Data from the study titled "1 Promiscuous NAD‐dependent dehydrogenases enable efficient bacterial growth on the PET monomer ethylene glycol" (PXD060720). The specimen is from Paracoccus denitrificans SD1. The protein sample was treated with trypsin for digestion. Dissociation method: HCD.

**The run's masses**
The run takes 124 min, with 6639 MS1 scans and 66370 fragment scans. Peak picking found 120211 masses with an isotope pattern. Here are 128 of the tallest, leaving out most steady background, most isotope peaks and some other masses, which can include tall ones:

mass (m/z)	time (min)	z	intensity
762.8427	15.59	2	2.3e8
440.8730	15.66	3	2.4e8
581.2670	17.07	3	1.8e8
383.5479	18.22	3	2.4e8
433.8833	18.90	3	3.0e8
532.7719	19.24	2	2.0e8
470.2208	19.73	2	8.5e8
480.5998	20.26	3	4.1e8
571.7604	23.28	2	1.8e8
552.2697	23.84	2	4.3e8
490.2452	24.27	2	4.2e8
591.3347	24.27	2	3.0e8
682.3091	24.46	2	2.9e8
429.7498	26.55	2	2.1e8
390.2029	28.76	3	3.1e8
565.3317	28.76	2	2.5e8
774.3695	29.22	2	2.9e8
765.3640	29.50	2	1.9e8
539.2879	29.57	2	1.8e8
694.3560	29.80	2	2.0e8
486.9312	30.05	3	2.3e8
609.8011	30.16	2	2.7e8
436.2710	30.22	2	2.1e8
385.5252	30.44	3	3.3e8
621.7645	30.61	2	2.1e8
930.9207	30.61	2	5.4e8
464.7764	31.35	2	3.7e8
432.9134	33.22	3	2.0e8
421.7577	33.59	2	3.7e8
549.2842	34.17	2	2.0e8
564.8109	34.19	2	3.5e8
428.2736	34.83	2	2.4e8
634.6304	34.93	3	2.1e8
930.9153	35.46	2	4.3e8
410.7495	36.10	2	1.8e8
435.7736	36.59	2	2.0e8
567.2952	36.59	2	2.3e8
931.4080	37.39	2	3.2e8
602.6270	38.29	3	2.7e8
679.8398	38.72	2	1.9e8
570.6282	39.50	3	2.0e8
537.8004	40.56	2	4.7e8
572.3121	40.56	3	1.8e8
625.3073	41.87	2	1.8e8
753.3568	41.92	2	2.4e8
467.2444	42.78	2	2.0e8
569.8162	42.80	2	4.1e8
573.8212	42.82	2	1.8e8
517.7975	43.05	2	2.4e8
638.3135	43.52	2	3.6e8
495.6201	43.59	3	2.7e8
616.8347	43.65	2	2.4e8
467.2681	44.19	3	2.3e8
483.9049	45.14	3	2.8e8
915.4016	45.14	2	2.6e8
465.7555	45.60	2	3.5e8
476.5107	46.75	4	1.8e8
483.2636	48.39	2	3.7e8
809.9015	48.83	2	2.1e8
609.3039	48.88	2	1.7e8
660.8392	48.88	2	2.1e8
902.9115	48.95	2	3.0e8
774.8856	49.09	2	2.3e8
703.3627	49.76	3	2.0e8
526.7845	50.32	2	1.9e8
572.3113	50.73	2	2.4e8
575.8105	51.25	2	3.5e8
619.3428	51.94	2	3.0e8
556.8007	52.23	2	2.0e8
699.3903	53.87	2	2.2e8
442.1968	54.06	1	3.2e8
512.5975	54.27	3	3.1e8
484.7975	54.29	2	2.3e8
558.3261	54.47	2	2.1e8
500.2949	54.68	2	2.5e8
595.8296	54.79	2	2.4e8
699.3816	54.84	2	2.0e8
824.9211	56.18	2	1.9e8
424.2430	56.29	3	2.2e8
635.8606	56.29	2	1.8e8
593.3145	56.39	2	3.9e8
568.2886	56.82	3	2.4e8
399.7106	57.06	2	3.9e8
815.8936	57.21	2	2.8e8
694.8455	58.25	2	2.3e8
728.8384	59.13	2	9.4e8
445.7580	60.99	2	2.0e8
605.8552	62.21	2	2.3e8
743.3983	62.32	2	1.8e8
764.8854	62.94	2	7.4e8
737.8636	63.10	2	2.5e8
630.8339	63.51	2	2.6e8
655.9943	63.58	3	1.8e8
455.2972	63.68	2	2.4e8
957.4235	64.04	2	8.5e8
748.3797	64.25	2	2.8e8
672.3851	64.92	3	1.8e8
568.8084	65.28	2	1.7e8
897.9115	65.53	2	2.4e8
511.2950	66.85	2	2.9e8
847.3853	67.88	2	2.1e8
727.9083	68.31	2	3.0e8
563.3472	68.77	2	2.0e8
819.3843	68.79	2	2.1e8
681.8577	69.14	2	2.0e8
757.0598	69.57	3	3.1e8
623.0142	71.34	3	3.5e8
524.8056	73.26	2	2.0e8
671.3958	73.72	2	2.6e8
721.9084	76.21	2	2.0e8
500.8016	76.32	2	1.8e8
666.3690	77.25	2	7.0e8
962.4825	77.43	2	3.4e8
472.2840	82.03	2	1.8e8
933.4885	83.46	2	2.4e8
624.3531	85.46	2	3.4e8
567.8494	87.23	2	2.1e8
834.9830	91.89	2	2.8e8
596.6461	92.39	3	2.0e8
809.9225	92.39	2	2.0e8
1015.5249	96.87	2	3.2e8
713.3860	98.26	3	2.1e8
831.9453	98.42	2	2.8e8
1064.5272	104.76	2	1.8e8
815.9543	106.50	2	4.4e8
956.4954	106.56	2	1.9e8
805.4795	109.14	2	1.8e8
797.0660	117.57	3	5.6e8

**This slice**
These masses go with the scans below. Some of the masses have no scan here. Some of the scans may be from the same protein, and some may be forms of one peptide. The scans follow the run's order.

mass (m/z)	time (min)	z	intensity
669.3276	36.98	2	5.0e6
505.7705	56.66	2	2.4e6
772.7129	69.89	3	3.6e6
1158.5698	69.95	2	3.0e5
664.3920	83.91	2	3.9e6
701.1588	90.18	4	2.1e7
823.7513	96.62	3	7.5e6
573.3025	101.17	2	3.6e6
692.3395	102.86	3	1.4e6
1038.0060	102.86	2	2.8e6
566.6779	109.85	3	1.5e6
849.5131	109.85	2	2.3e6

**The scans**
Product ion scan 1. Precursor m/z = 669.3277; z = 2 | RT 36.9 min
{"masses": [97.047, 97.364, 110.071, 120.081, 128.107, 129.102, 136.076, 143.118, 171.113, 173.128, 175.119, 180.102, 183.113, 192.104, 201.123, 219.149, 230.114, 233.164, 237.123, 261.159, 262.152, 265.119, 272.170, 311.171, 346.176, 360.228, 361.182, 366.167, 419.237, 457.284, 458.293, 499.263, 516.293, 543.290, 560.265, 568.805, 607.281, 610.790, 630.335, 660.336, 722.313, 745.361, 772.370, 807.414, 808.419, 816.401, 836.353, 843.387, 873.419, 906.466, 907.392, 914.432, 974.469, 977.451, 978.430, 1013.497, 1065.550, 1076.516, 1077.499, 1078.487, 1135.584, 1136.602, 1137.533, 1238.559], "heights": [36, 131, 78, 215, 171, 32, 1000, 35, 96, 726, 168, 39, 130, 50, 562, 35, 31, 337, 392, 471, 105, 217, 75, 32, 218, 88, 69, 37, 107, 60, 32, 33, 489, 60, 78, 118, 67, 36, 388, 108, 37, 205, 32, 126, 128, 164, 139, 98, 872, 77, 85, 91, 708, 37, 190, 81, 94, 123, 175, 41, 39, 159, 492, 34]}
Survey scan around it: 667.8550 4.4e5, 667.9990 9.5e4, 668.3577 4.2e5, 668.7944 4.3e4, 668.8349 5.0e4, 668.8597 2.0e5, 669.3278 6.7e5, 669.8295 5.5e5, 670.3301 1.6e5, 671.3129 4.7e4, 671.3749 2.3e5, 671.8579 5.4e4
Interpreted peaks: 120.081 immonium F, 136.076 immonium Y, 173.128 a2, 175.119 y1, 183.113 b2-H2O, 201.123 b2, 230.114 TGA internal, 237.123 TY-CO internal, 265.119 TY internal, 346.176 b3-H2O, 366.167 TYT internal, 419.237 y3, 499.263 y4-NH3, 516.293 y4, 560.265 y10-H2O++, 610.790 y11-H2O++, 630.335 y5, 745.361 y6, 816.401 y7, 873.419 y8, 974.469 y9, 1137.533 y10
Putative IDs:
1. VTYTGADNPPFR [99%]
Protein: L-asparagine ABC transporter membrane protein / L-glutamine ABC transporter membrane protein / L-glutamate ABC transporter membrane protein / L-aspartate ABC transporter membrane protein (Pden_0794, A1B062)

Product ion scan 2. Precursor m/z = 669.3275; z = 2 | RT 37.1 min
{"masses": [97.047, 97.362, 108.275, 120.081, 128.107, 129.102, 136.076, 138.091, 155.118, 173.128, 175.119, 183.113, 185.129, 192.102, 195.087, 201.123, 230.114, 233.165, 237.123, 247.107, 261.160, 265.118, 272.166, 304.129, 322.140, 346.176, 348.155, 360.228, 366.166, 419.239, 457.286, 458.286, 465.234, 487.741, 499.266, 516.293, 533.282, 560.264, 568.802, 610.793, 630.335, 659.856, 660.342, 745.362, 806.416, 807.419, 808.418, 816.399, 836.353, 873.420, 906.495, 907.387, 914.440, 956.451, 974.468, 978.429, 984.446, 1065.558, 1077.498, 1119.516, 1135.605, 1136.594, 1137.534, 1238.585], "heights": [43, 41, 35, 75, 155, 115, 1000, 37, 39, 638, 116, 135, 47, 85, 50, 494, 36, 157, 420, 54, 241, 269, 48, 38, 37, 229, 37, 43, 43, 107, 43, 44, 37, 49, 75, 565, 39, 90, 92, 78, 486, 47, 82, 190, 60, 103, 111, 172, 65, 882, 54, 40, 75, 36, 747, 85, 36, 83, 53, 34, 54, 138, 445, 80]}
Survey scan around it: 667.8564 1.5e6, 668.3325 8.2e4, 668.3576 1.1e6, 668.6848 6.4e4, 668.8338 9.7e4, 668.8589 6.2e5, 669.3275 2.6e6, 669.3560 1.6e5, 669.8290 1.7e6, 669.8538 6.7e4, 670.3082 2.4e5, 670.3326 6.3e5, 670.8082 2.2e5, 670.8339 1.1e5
The same precursor as scan 1 and at about the same time. The peaks in common include that scan's y3, y4, y5, y6, y7, y8, y9 and y10.
Interpreted peaks: 120.081 immonium F, 136.076 immonium Y, 173.128 a2, 175.119 y1, 183.113 b2-H2O, 201.123 b2, 230.114 TGA internal, 237.123 TY-CO internal, 247.107 TY-H2O internal, 265.118 TY internal, 304.129 YTG-H2O internal, 322.140 YTG internal, 346.176 b3-H2O, 348.155 TYT-H2O internal, 366.166 TYT internal, 419.239 y3, 465.234 b4, 487.741 y9++, 499.266 y4-NH3, 516.293 y4, 560.264 y10-H2O++, 610.793 y11-H2O++, 630.335 y5, 745.362 y6, 816.399 y7, 873.420 y8, 956.451 y9-H2O, 974.468 y9, 1119.516 y10-H2O, 1137.534 y10, 1238.585 y11
Putative IDs:
1. VTYTGADNPPFR [99%]
Protein: L-asparagine ABC transporter membrane protein / L-glutamine ABC transporter membrane protein / L-glutamate ABC transporter membrane protein / L-aspartate ABC transporter membrane protein (Pden_0794, A1B062)

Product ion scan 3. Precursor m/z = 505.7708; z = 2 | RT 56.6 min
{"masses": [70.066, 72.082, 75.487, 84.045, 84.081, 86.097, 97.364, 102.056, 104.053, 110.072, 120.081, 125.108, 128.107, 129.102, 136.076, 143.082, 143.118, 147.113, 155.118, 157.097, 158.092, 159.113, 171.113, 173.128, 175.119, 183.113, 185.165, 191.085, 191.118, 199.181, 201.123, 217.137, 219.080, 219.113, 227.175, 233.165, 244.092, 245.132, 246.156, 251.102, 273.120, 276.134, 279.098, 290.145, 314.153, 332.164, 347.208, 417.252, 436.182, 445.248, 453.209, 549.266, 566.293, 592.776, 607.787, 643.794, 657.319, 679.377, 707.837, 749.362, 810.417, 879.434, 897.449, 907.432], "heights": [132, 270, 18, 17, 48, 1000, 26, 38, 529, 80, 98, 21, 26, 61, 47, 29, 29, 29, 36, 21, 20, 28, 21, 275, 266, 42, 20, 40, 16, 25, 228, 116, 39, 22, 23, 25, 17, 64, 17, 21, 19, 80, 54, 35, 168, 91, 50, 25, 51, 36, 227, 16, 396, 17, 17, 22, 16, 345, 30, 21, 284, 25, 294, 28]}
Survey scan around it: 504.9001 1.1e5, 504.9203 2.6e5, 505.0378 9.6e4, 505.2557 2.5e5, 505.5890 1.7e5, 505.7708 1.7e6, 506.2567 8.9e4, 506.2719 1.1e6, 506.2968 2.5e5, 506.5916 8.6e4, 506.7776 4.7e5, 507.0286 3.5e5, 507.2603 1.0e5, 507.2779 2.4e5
Interpreted peaks: 86.097 immonium L/I, 104.053 immonium M, 136.076 immonium Y, 158.092 y1-NH3, 173.128 a2, 175.119 y1, 183.113 b2-H2O, 191.085 SM-CO internal, 199.181 LI-CO internal, 201.123 b2, 217.137 ML-CO internal, 219.080 SM internal, 227.175 LI internal, 245.132 ML internal, 251.102 YD-CO internal, 273.120 y2-NH3, 279.098 YD internal, 290.145 y2, 314.153 b3-H2O, 332.164 b3, 417.252 a4, 436.182 y3-NH3, 445.248 b4, 453.209 y3, 549.266 y4-NH3, 566.293 y4, 679.377 y5, 810.417 y6, 879.434 y7-H2O, 897.449 y7
Putative IDs:
1. LSMLIYDR [99%]
Protein: L-asparagine ABC transporter membrane protein / L-glutamine ABC transporter membrane protein / L-glutamate ABC transporter membrane protein / L-aspartate ABC transporter membrane protein (Pden_0794, A1B062)

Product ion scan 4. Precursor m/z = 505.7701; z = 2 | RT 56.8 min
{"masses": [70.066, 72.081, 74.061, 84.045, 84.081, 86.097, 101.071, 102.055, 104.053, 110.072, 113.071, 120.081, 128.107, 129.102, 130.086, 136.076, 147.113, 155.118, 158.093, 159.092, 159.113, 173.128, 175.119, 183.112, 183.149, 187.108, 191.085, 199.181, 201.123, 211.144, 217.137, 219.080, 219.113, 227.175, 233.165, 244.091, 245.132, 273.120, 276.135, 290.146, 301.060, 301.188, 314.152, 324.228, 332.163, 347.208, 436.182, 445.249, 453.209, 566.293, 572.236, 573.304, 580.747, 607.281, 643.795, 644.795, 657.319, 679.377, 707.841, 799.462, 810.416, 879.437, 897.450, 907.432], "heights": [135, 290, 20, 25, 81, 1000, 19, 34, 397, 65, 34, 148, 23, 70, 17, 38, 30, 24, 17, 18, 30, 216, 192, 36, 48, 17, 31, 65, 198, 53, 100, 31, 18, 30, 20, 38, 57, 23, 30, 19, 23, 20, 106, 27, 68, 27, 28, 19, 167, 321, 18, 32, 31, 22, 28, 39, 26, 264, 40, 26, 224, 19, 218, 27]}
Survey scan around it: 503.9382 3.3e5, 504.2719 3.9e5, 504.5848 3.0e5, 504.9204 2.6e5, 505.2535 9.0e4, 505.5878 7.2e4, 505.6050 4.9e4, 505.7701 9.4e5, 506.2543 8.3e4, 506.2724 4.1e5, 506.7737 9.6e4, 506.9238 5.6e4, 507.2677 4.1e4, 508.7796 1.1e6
Same precursor as scan 3 and at about the same time. The peaks in common include that scan's b4, y1, y2, y3, y4, y5, y6 and y7.
Interpreted peaks: 86.097 immonium L/I, 104.053 immonium M, 136.076 immonium Y, 158.093 y1-NH3, 173.128 a2, 175.119 y1, 183.112 b2-H2O, 191.085 SM-CO internal, 199.181 LI-CO internal, 201.123 b2, 217.137 ML-CO internal, 219.080 SM internal, 227.175 LI internal, 245.132 ML internal, 273.120 y2-NH3, 290.146 y2, 314.152 b3-H2O, 332.163 b3, 436.182 y3-NH3, 445.249 b4, 453.209 y3, 566.293 y4, 679.377 y5, 810.416 y6, 879.437 y7-H2O, 897.450 y7
Putative IDs:
1. LSMLIYDR [99%]
Protein: L-asparagine ABC transporter membrane protein / L-glutamine ABC transporter membrane protein / L-glutamate ABC transporter membrane protein / L-aspartate ABC transporter membrane protein (Pden_0794, A1B062)

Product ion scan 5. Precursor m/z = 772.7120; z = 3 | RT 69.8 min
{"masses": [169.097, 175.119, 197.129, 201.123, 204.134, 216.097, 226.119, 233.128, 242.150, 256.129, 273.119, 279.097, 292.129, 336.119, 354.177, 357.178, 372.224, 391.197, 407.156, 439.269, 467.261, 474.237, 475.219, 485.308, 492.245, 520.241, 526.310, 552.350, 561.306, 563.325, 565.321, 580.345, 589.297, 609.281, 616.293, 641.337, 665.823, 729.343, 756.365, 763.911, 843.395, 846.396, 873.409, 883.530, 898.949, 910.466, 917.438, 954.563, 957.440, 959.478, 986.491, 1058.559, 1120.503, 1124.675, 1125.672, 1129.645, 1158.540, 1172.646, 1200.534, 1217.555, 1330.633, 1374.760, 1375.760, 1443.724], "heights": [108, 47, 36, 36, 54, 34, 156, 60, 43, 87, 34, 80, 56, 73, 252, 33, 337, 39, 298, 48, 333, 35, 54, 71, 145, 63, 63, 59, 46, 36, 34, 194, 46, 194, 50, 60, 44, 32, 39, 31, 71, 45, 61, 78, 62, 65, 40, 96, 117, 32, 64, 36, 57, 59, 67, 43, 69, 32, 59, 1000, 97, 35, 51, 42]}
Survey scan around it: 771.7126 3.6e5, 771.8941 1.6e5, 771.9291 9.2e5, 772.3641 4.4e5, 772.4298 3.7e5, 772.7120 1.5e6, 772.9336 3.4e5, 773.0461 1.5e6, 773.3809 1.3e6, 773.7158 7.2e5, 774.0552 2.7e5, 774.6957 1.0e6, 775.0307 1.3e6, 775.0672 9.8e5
Interpreted peaks: 175.119 y1, 226.119 PQ internal, 242.150 QL internal, 279.097 YD internal, 292.129 b3, 336.119 GYD internal, 354.177 PQQ internal, 407.156 b4, 467.261 IPQQ internal, 492.245 a5, 520.241 b5, 526.310 y4, 580.345 PQQLI internal, 609.281 y10++, 641.337 y5, 665.823 y11++, 756.365 y6, 843.395 y7, 873.409 b8, 898.949 y15++, 957.440 y8, 986.491 b9, 1120.503 y9, 1200.534 y10-NH3, 1217.555 y10, 1330.633 y11, 1443.724 y12
Putative IDs:
1. AGYDIPQQLIPYNSDDTHLR [99%]
Protein: L-asparagine ABC transporter membrane protein / L-glutamine ABC transporter membrane protein / L-glutamate ABC transporter membrane protein / L-aspartate ABC transporter membrane protein (Pden_0794, A1B062)

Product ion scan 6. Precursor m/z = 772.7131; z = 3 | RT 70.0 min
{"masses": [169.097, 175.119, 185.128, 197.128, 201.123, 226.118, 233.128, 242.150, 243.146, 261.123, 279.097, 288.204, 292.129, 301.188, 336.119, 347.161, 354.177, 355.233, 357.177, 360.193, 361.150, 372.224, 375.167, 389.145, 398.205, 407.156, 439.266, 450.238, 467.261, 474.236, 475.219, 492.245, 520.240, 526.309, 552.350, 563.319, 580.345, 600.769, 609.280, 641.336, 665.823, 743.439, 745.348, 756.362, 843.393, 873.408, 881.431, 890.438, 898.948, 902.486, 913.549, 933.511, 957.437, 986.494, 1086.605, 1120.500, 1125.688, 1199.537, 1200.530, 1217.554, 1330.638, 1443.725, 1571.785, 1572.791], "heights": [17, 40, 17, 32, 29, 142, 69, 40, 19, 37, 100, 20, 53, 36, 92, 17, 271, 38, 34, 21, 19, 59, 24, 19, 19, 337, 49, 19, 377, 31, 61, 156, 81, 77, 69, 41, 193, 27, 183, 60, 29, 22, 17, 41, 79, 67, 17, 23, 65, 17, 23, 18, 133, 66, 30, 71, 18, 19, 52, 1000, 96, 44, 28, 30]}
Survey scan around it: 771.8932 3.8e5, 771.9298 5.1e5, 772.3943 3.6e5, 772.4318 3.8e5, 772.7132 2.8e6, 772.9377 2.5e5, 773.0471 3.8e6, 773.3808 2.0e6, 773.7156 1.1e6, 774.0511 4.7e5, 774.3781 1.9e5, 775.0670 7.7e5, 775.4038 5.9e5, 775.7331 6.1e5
The same precursor as scan 5 and at about the same time. Shared peaks include that scan's y8, y9, y10, y10++, y11, y11++, y12 and y15++.
Interpreted peaks: 175.119 y1, 226.118 PQ internal, 233.128 PY-CO internal, 242.150 QL internal, 261.123 PY internal, 279.097 YD internal, 288.204 y2, 292.129 b3, 336.119 GYD internal, 354.177 PQQ internal, 355.233 QLI internal, 375.167 PYN internal, 389.145 b4-H2O, 407.156 b4, 467.261 IPQQ internal, 492.245 a5, 520.240 b5, 526.309 y4, 580.345 PQQLI internal, 600.769 y10-NH3++, 609.280 y10++, 641.336 y5, 665.823 y11++, 745.348 b7, 756.362 y6, 843.393 y7, 873.408 b8, 890.438 y15-NH3++, 898.948 y15++, 957.437 y8, 986.494 b9, 1120.500 y9, 1199.537 y10-H2O, 1200.530 y10-NH3, 1217.554 y10, 1330.638 y11, 1443.725 y12, 1571.785 y13, 1572.791 y13 isotope
Putative IDs:
1. AGYDIPQQLIPYNSDDTHLR [99%]
Protein: L-asparagine ABC transporter membrane protein / L-glutamine ABC transporter membrane protein / L-glutamate ABC transporter membrane protein / L-aspartate ABC transporter membrane protein (Pden_0794, A1B062)

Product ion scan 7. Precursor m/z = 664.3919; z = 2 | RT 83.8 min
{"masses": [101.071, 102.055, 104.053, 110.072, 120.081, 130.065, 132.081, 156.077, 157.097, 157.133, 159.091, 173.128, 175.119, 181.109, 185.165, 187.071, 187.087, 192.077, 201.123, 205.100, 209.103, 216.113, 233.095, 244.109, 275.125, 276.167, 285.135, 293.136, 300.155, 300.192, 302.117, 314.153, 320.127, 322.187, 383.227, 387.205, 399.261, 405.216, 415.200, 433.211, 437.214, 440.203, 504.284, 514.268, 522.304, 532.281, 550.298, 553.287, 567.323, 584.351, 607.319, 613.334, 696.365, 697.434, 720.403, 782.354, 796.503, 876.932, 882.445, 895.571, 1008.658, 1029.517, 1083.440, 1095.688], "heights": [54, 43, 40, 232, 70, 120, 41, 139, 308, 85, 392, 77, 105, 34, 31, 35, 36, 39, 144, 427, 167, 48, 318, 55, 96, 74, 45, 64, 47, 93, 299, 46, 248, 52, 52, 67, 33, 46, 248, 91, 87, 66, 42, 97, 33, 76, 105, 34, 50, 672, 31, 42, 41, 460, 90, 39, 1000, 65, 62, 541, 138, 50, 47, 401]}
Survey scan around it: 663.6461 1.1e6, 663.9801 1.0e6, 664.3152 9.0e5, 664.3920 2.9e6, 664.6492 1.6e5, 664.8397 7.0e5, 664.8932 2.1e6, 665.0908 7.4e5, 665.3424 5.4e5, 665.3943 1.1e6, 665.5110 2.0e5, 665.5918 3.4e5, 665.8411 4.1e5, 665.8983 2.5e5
Interpreted peaks: 101.071 immonium Q, 104.053 immonium M, 173.128 SL-CO internal, 175.119 y1, 201.123 SL internal, 205.100 a2, 233.095 b2, 300.192 SLV internal, 302.117 b3-H2O, 320.127 b3, 399.261 SLVV internal, 405.216 a4, 415.200 b4-H2O, 433.211 b4, 504.284 a5, 514.268 b5-H2O, 532.281 b5, 567.323 y5-NH3, 584.351 y5, 613.334 b6-H2O, 697.434 y6, 796.503 y7, 895.571 y8, 1008.658 y9, 1095.688 y10
Putative IDs:
1. TMSLVVLPQALR [99%]
Protein: L-asparagine ABC transporter membrane protein / L-glutamine ABC transporter membrane protein / L-glutamate ABC transporter membrane protein / L-aspartate ABC transporter membrane protein (Pden_0794, A1B062)
Likely co-fragmented peptide: AHLDLLGWGDENDIFHH/3 at m/z 663.65, with 156.077 y1, 209.103 b2, 293.136 y2, 322.187 b3, 437.214 b4, 440.203 y3, 550.298 b5, 553.287 y4, 720.403 b7, 782.354 y6

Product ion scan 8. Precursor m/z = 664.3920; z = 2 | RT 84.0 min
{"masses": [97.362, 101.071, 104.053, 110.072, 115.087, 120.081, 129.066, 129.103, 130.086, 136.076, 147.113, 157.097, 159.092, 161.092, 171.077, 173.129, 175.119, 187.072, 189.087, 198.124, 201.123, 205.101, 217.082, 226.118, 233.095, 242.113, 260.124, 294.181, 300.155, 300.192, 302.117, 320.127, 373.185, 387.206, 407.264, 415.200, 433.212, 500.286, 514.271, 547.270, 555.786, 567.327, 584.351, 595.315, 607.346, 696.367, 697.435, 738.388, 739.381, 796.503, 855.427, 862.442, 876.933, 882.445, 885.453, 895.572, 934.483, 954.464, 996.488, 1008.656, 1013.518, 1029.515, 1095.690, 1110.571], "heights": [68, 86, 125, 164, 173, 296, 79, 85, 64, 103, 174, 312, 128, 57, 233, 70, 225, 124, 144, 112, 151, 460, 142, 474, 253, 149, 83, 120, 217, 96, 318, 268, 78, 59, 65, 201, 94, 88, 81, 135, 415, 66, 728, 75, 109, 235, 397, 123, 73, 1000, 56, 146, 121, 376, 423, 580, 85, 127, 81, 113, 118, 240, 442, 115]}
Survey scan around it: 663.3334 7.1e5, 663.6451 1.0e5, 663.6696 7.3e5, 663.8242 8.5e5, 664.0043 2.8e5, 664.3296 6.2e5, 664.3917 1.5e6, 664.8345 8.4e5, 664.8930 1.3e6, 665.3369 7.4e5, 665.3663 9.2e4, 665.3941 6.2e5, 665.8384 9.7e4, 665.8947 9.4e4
The same precursor as scan 7 and at about the same time. Shared peaks include that scan's b4, y1, y5, y6, y7, y8, y9 and y10.
Interpreted peaks: 101.071 immonium Q, 104.053 immonium M, 173.129 SL-CO internal, 175.119 y1, 198.124 PQ-CO internal, 201.123 SL internal, 205.101 a2, 226.118 PQ internal, 233.095 b2, 300.192 SLV internal, 302.117 b3-H2O, 320.127 b3, 415.200 b4-H2O, 433.212 b4, 514.271 b5-H2O, 567.327 y5-NH3, 584.351 y5, 697.435 y6, 796.503 y7, 895.572 y8, 1008.656 y9, 1095.690 y10
Putative IDs:
1. TMSLVVLPQALR [99%]
Protein: L-asparagine ABC transporter membrane protein / L-glutamine ABC transporter membrane protein / L-glutamate ABC transporter membrane protein / L-aspartate ABC transporter membrane protein (Pden_0794, A1B062)
Likely co-fragmented peptide: TDPQFMAELFK/2 at m/z 663.82, with 147.113 y1, 217.082 b2, 294.181 y2, 407.264 y3, 607.346 y5, 738.388 y6, 885.453 y7, 1013.518 y8, 1110.571 y9

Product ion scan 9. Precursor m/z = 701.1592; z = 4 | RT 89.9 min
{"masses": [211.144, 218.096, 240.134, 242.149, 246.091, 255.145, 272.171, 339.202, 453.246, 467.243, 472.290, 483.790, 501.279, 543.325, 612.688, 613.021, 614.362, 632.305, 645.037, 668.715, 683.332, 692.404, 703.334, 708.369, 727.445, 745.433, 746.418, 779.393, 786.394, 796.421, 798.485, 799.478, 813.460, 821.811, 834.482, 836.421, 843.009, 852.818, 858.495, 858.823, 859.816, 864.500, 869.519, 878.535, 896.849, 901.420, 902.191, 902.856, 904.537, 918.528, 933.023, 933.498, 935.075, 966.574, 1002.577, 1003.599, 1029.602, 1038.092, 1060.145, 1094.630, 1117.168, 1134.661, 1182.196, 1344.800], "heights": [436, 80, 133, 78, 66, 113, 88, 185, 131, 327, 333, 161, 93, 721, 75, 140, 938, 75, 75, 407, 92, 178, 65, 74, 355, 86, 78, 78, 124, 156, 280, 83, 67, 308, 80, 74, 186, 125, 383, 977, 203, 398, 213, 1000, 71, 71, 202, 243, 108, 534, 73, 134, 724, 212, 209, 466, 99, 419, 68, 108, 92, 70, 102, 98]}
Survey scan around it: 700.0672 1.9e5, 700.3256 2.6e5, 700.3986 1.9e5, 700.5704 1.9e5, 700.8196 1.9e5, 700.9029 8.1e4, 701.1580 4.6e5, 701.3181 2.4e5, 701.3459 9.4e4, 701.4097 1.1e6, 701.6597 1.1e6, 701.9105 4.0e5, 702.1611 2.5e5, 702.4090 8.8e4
Interpreted peaks: -
Putative IDs: no confident match

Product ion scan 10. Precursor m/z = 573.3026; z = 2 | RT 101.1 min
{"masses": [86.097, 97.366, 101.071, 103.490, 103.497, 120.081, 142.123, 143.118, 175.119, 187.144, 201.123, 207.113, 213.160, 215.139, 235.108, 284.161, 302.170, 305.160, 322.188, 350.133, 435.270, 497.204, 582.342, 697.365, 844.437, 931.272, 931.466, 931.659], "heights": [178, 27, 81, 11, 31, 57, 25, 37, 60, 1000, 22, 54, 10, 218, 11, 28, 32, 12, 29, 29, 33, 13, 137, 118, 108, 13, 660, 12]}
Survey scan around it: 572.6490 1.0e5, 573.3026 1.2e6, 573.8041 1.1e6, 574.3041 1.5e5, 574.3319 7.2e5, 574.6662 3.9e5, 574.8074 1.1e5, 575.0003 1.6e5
Interpreted peaks: 86.097 immonium L/I, 120.081 immonium F, 175.119 y1, 187.144 a2, 201.123 LS internal, 207.113 SF-CO internal, 215.139 b2, 235.108 SF internal, 284.161 b3-H2O, 302.170 b3, 305.160 y2-NH3, 322.188 y2, 350.133 SFD internal, 435.270 y3, 497.204 SFDF internal, 582.342 y4, 697.365 y5, 844.437 y6, 931.466 y7
Putative IDs:
1. TLSFDFLFR [99%]
Protein: L-asparagine ABC transporter membrane protein / L-glutamine ABC transporter membrane protein / L-glutamate ABC transporter membrane protein / L-aspartate ABC transporter membrane protein (Pden_0794, A1B062)

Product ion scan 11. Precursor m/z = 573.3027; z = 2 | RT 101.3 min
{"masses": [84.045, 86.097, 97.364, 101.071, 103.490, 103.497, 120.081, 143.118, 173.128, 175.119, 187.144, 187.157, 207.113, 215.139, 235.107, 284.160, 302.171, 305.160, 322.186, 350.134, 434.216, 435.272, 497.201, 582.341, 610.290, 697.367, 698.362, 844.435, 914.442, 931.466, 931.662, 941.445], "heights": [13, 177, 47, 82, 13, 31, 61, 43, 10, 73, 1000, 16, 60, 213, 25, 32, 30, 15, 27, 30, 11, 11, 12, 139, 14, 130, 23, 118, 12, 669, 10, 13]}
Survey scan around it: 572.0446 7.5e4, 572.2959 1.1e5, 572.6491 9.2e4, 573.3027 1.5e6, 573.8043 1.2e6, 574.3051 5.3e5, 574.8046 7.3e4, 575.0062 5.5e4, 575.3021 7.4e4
The same precursor as scan 10 and at about the same time. Recurring here: that scan's b3, y1, y2, y3, y4, y5, y6 and y7.
Interpreted peaks: 86.097 immonium L/I, 120.081 immonium F, 175.119 y1, 187.144 a2, 207.113 SF-CO internal, 215.139 b2, 235.107 SF internal, 284.160 b3-H2O, 302.171 b3, 305.160 y2-NH3, 322.186 y2, 350.134 SFD internal, 435.272 y3, 497.201 SFDF internal, 582.341 y4, 697.367 y5, 844.435 y6, 914.442 y7-NH3, 931.466 y7
Putative IDs:
1. TLSFDFLFR [99%]
Protein: L-asparagine ABC transporter membrane protein / L-glutamine ABC transporter membrane protein / L-glutamate ABC transporter membrane protein / L-aspartate ABC transporter membrane protein (Pden_0794, A1B062)

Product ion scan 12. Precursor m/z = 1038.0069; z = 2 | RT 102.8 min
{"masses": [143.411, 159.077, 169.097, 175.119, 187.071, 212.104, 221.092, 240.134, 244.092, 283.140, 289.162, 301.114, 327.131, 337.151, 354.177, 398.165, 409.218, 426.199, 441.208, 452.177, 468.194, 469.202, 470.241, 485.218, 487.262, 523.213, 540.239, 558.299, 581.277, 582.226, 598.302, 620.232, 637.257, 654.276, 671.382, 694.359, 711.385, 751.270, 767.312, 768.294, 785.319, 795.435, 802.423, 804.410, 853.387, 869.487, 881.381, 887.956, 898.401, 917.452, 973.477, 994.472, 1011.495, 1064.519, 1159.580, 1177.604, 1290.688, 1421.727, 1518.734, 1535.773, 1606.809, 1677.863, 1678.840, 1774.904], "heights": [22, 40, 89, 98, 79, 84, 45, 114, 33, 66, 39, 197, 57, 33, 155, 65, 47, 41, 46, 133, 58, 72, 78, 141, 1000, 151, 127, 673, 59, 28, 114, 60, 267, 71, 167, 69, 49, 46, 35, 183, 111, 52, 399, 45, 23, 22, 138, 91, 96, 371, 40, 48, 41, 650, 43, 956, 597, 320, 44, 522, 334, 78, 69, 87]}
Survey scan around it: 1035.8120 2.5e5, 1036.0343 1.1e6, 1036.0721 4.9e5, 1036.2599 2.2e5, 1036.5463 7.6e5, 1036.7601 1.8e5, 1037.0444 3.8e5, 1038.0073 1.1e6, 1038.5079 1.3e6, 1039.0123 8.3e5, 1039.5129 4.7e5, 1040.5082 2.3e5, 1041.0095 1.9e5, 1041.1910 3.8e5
Interpreted peaks: 159.077 a2, 169.097 PA internal, 175.119 y1, 187.071 b2, 212.104 NP internal, 240.134 PAA internal, 244.092 EN internal, 283.140 NPA internal, 289.162 y2, 301.114 b3, 354.177 NPAA internal, 398.165 b4, 441.208 a5, 452.177 b5-NH3, 469.202 b5, 485.218 PAANM internal, 487.262 y4, 523.213 b6-NH3, 540.239 b6, 558.299 y5, 598.302 PAANMI internal, 637.257 b7-NH3, 671.382 y6, 767.312 b8-H2O, 768.294 b8-NH3, 785.319 b8, 802.423 y7, 881.381 b9-NH3, 887.956 y16++, 898.401 b9, 917.452 y8, 994.472 b10-NH3, 1011.495 b10, 1064.519 y9, 1177.604 y10, 1290.688 y11, 1421.727 y12, 1518.734 y13-NH3, 1535.773 y13, 1606.809 y14, 1774.904 y16
Putative IDs:
1. GENPAANMILFDMIAPTNR [99%]
Protein: L-asparagine ABC transporter membrane protein / L-glutamine ABC transporter membrane protein / L-glutamate ABC transporter membrane protein / L-aspartate ABC transporter membrane protein (Pden_0794, A1B062)

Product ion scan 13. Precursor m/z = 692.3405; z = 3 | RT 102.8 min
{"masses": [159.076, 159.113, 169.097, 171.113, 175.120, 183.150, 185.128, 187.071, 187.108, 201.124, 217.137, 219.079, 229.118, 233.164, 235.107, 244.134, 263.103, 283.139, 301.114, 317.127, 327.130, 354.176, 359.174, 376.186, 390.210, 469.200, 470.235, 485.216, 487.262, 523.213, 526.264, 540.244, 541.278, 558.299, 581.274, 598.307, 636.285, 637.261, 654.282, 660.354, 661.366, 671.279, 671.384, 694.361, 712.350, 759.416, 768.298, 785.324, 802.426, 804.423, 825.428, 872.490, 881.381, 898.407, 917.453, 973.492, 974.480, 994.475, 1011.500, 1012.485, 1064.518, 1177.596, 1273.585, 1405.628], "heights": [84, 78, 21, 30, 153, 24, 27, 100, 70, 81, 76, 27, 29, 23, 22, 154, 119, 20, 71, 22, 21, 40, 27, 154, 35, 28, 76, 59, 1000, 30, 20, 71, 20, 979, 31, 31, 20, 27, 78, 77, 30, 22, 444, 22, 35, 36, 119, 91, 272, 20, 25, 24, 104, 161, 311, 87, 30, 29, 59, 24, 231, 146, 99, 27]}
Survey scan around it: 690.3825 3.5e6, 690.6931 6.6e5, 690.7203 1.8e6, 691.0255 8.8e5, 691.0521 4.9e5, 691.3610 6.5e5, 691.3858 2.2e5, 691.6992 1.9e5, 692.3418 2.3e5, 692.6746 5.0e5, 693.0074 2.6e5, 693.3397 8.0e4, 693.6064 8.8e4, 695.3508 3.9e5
Same neutral mass as scan 12, at another charge and at about the same time. Shared peaks include that scan's y1, y4, y5, y6, y7, y8, y9 and y10.
Interpreted peaks: 159.076 a2, 169.097 PA internal, 175.120 y1, 185.128 IA internal, 187.071 b2, 235.107 FD-CO internal, 244.134 y4++, 263.103 FD internal, 283.139 NPA internal, 301.114 b3, 317.127 ANM internal, 354.176 NPAA internal, 359.174 NMI internal, 376.186 LFD internal, 390.210 y3, 469.200 b5, 470.235 y4-NH3, 485.216 PAANM internal, 487.262 y4, 523.213 b6-NH3, 540.244 b6, 541.278 y5-NH3, 558.299 y5, 637.261 b7-NH3, 654.282 b7, 671.384 y6, 768.298 b8-NH3, 785.324 b8, 802.426 y7, 881.381 b9-NH3, 898.407 b9, 917.453 y8, 994.475 b10-NH3, 1011.500 b10, 1064.518 y9, 1177.596 y10, 1273.585 b12
Putative IDs:
1. GENPAANMILFDMIAPTNR [99%]
Protein: L-asparagine ABC transporter membrane protein / L-glutamine ABC transporter membrane protein / L-glutamate ABC transporter membrane protein / L-aspartate ABC transporter membrane protein (Pden_0794, A1B062)

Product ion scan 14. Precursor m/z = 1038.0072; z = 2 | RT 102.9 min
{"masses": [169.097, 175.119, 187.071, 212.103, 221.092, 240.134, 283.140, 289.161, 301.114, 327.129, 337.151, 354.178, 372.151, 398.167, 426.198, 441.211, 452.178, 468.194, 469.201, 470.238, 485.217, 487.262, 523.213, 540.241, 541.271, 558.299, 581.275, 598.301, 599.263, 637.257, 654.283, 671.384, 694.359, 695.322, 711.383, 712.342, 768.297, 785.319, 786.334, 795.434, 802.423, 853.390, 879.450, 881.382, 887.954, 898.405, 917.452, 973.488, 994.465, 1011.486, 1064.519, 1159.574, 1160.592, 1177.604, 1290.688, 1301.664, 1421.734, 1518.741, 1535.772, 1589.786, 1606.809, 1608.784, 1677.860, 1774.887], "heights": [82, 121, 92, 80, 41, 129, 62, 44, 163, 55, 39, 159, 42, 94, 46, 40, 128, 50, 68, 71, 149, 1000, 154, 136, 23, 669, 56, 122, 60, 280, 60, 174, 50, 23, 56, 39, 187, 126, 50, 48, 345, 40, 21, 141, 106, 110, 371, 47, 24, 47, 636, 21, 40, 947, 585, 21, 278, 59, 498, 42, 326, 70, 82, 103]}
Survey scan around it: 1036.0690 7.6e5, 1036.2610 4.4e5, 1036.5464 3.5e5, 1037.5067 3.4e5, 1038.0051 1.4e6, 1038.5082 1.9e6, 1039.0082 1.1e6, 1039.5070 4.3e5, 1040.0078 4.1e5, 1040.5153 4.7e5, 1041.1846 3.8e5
Same neutral mass as scan 13, at another charge and at about the same time. Recurring here: scan 13's y1, y4, y5, y6, y7, y8, y9 and y10.
Interpreted peaks: 169.097 PA internal, 175.119 y1, 187.071 b2, 212.103 NP internal, 240.134 PAA internal, 283.140 NPA internal, 289.161 y2, 301.114 b3, 354.178 NPAA internal, 398.167 b4, 441.211 a5, 452.178 b5-NH3, 469.201 b5, 470.238 y4-NH3, 485.217 PAANM internal, 487.262 y4, 523.213 b6-NH3, 540.241 b6, 541.271 y5-NH3, 558.299 y5, 598.301 PAANMI internal, 637.257 b7-NH3, 654.283 b7, 671.384 y6, 768.297 b8-NH3, 785.319 b8, 802.423 y7, 881.382 b9-NH3, 887.954 y16++, 898.405 b9, 917.452 y8, 994.465 b10-NH3, 1011.486 b10, 1064.519 y9, 1177.604 y10, 1290.688 y11, 1421.734 y12, 1518.741 y13-NH3, 1535.772 y13, 1589.786 y14-NH3, 1606.809 y14, 1774.887 y16
Putative IDs:
1. GENPAANMILFDMIAPTNR [99%]
Protein: L-asparagine ABC transporter membrane protein / L-glutamine ABC transporter membrane protein / L-glutamate ABC transporter membrane protein / L-aspartate ABC transporter membrane protein (Pden_0794, A1B062)

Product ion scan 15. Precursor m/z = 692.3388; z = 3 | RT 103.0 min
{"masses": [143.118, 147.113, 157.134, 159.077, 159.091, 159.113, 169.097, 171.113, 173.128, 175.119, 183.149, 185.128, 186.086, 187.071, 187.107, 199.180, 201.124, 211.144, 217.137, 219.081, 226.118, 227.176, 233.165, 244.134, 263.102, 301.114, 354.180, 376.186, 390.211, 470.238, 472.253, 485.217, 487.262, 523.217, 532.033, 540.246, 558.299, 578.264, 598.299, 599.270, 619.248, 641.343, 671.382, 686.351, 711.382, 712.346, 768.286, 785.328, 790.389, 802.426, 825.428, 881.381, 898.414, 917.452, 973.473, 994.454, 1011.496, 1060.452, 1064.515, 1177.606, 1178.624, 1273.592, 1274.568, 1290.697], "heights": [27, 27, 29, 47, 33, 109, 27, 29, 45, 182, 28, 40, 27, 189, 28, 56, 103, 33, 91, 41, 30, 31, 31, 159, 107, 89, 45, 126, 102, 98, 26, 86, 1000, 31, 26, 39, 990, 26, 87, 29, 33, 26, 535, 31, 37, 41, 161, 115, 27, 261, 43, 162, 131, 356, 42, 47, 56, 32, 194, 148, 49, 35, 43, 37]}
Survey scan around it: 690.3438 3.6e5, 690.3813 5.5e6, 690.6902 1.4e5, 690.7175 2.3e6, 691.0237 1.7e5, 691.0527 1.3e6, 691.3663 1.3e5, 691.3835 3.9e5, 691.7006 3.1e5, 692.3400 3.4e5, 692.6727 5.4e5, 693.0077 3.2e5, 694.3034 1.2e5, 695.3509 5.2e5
Same neutral mass as scan 12, at another charge and at about the same time. Recurring here: scan 12's y4, y5, y6, y7, y8, y9, y10 and y11.
Interpreted peaks: 157.134 IA-CO internal, 159.077 a2, 169.097 PA internal, 175.119 y1, 185.128 IA internal, 186.086 AN internal, 187.071 b2, 199.180 IL-CO internal, 227.176 IL internal, 244.134 y4++, 263.102 FD internal, 301.114 b3, 354.180 NPAA internal, 376.186 LFD internal, 390.211 y3, 470.238 y4-NH3, 485.217 PAANM internal, 487.262 y4, 523.217 b6-NH3, 540.246 b6, 558.299 y5, 598.299 PAANMI internal, 671.382 y6, 785.328 b8, 802.426 y7, 881.381 b9-NH3, 898.414 b9, 917.452 y8, 994.454 b10-NH3, 1011.496 b10, 1064.515 y9, 1177.606 y10, 1273.592 b12, 1290.697 y11
Putative IDs:
1. GENPAANMILFDMIAPTNR [99%]
Protein: L-asparagine ABC transporter membrane protein / L-glutamine ABC transporter membrane protein / L-glutamate ABC transporter membrane protein / L-aspartate ABC transporter membrane protein (Pden_0794, A1B062)

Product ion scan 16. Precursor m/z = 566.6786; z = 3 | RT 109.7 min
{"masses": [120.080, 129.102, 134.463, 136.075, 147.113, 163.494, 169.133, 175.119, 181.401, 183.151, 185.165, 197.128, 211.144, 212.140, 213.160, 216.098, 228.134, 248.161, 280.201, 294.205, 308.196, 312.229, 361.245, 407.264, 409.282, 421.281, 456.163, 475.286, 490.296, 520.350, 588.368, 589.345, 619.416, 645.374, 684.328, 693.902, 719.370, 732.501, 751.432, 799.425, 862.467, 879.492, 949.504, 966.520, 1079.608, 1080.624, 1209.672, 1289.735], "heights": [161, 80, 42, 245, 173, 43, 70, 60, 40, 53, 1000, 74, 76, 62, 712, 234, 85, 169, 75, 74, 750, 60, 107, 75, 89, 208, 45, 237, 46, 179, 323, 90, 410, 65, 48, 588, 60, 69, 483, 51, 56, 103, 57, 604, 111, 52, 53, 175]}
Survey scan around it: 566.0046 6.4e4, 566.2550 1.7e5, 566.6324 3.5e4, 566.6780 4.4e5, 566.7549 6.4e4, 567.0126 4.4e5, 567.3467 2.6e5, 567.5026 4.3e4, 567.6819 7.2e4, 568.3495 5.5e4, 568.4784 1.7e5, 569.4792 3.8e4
Interpreted peaks: 129.102 y1-H2O, 136.075 immonium Y, 147.113 y1, 169.133 VP-CO internal, 183.151 PL-CO internal, 185.165 a2, 197.128 VP internal, 211.144 PL internal, 213.160 b2, 216.098 SQ internal, 228.134 LN internal, 248.161 y2, 308.196 PPL internal, 312.229 b3, 361.245 y3, 407.264 IVPP internal, 409.282 b4, 421.281 PPLI internal, 475.286 y4, 588.368 y5, 619.416 b6, 645.374 y11++, 693.902 y12++, 732.501 b7, 751.432 y6, 862.467 y7-NH3, 879.492 y7, 949.504 y8-NH3, 966.520 y8, 1079.608 y9, 1289.735 y11
Putative IDs:
1. VIVPPLISQYLNLTK [99%]
Protein: L-asparagine ABC transporter membrane protein / L-glutamine ABC transporter membrane protein / L-glutamate ABC transporter membrane protein / L-aspartate ABC transporter membrane protein (Pden_0794, A1B062)

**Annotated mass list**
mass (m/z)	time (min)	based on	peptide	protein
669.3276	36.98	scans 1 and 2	VTYTGADNPPFR	L-asparagine ABC transporter membrane protein / L-glutamine ABC transporter membrane protein / L-glutamate ABC transporter membrane protein / L-aspartate ABC transporter membrane protein (A1B062)
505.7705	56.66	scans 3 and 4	LSMLIYDR	L-asparagine ABC transporter membrane protein / L-glutamine ABC transporter membrane protein / L-glutamate ABC transporter membrane protein / L-aspartate ABC transporter membrane protein (A1B062)
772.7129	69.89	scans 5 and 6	AGYDIPQQLIPYNSDDTHLR	L-asparagine ABC transporter membrane protein / L-glutamine ABC transporter membrane protein / L-glutamate ABC transporter membrane protein / L-aspartate ABC transporter membrane protein (A1B062)
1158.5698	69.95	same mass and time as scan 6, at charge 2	AGYDIPQQLIPYNSDDTHLR	L-asparagine ABC transporter membrane protein / L-glutamine ABC transporter membrane protein / L-glutamate ABC transporter membrane protein / L-aspartate ABC transporter membrane protein (A1B062)
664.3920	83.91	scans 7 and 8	TMSLVVLPQALR	L-asparagine ABC transporter membrane protein / L-glutamine ABC transporter membrane protein / L-glutamate ABC transporter membrane protein / L-aspartate ABC transporter membrane protein (A1B062)
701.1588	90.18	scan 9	unassigned	-
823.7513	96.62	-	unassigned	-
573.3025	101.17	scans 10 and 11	TLSFDFLFR	L-asparagine ABC transporter membrane protein / L-glutamine ABC transporter membrane protein / L-glutamate ABC transporter membrane protein / L-aspartate ABC transporter membrane protein (A1B062)
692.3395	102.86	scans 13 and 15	GENPAANMILFDMIAPTNR	L-asparagine ABC transporter membrane protein / L-glutamine ABC transporter membrane protein / L-glutamate ABC transporter membrane protein / L-aspartate ABC transporter membrane protein (A1B062)
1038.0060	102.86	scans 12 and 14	GENPAANMILFDMIAPTNR	L-asparagine ABC transporter membrane protein / L-glutamine ABC transporter membrane protein / L-glutamate ABC transporter membrane protein / L-aspartate ABC transporter membrane protein (A1B062)
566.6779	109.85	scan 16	VIVPPLISQYLNLTK	L-asparagine ABC transporter membrane protein / L-glutamine ABC transporter membrane protein / L-glutamate ABC transporter membrane protein / L-aspartate ABC transporter membrane protein (A1B062)
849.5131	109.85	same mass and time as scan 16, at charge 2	VIVPPLISQYLNLTK	L-asparagine ABC transporter membrane protein / L-glutamine ABC transporter membrane protein / L-glutamate ABC transporter membrane protein / L-aspartate ABC transporter membrane protein (A1B062)

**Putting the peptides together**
- Scans 1, 2, 3, 4, 5, 6, 7, 8, 10, 11, 12, 13, 14, 15 and 16: 7 peptides of L-asparagine ABC transporter membrane protein / L-glutamine ABC transporter membrane protein / L-glutamate ABC transporter membrane protein / L-aspartate ABC transporter membrane protein (Pden_0794, A1B062). These scans cover residues 2-21, 57-65, 67-86, 163-181 and 329-355 of its 417 residues.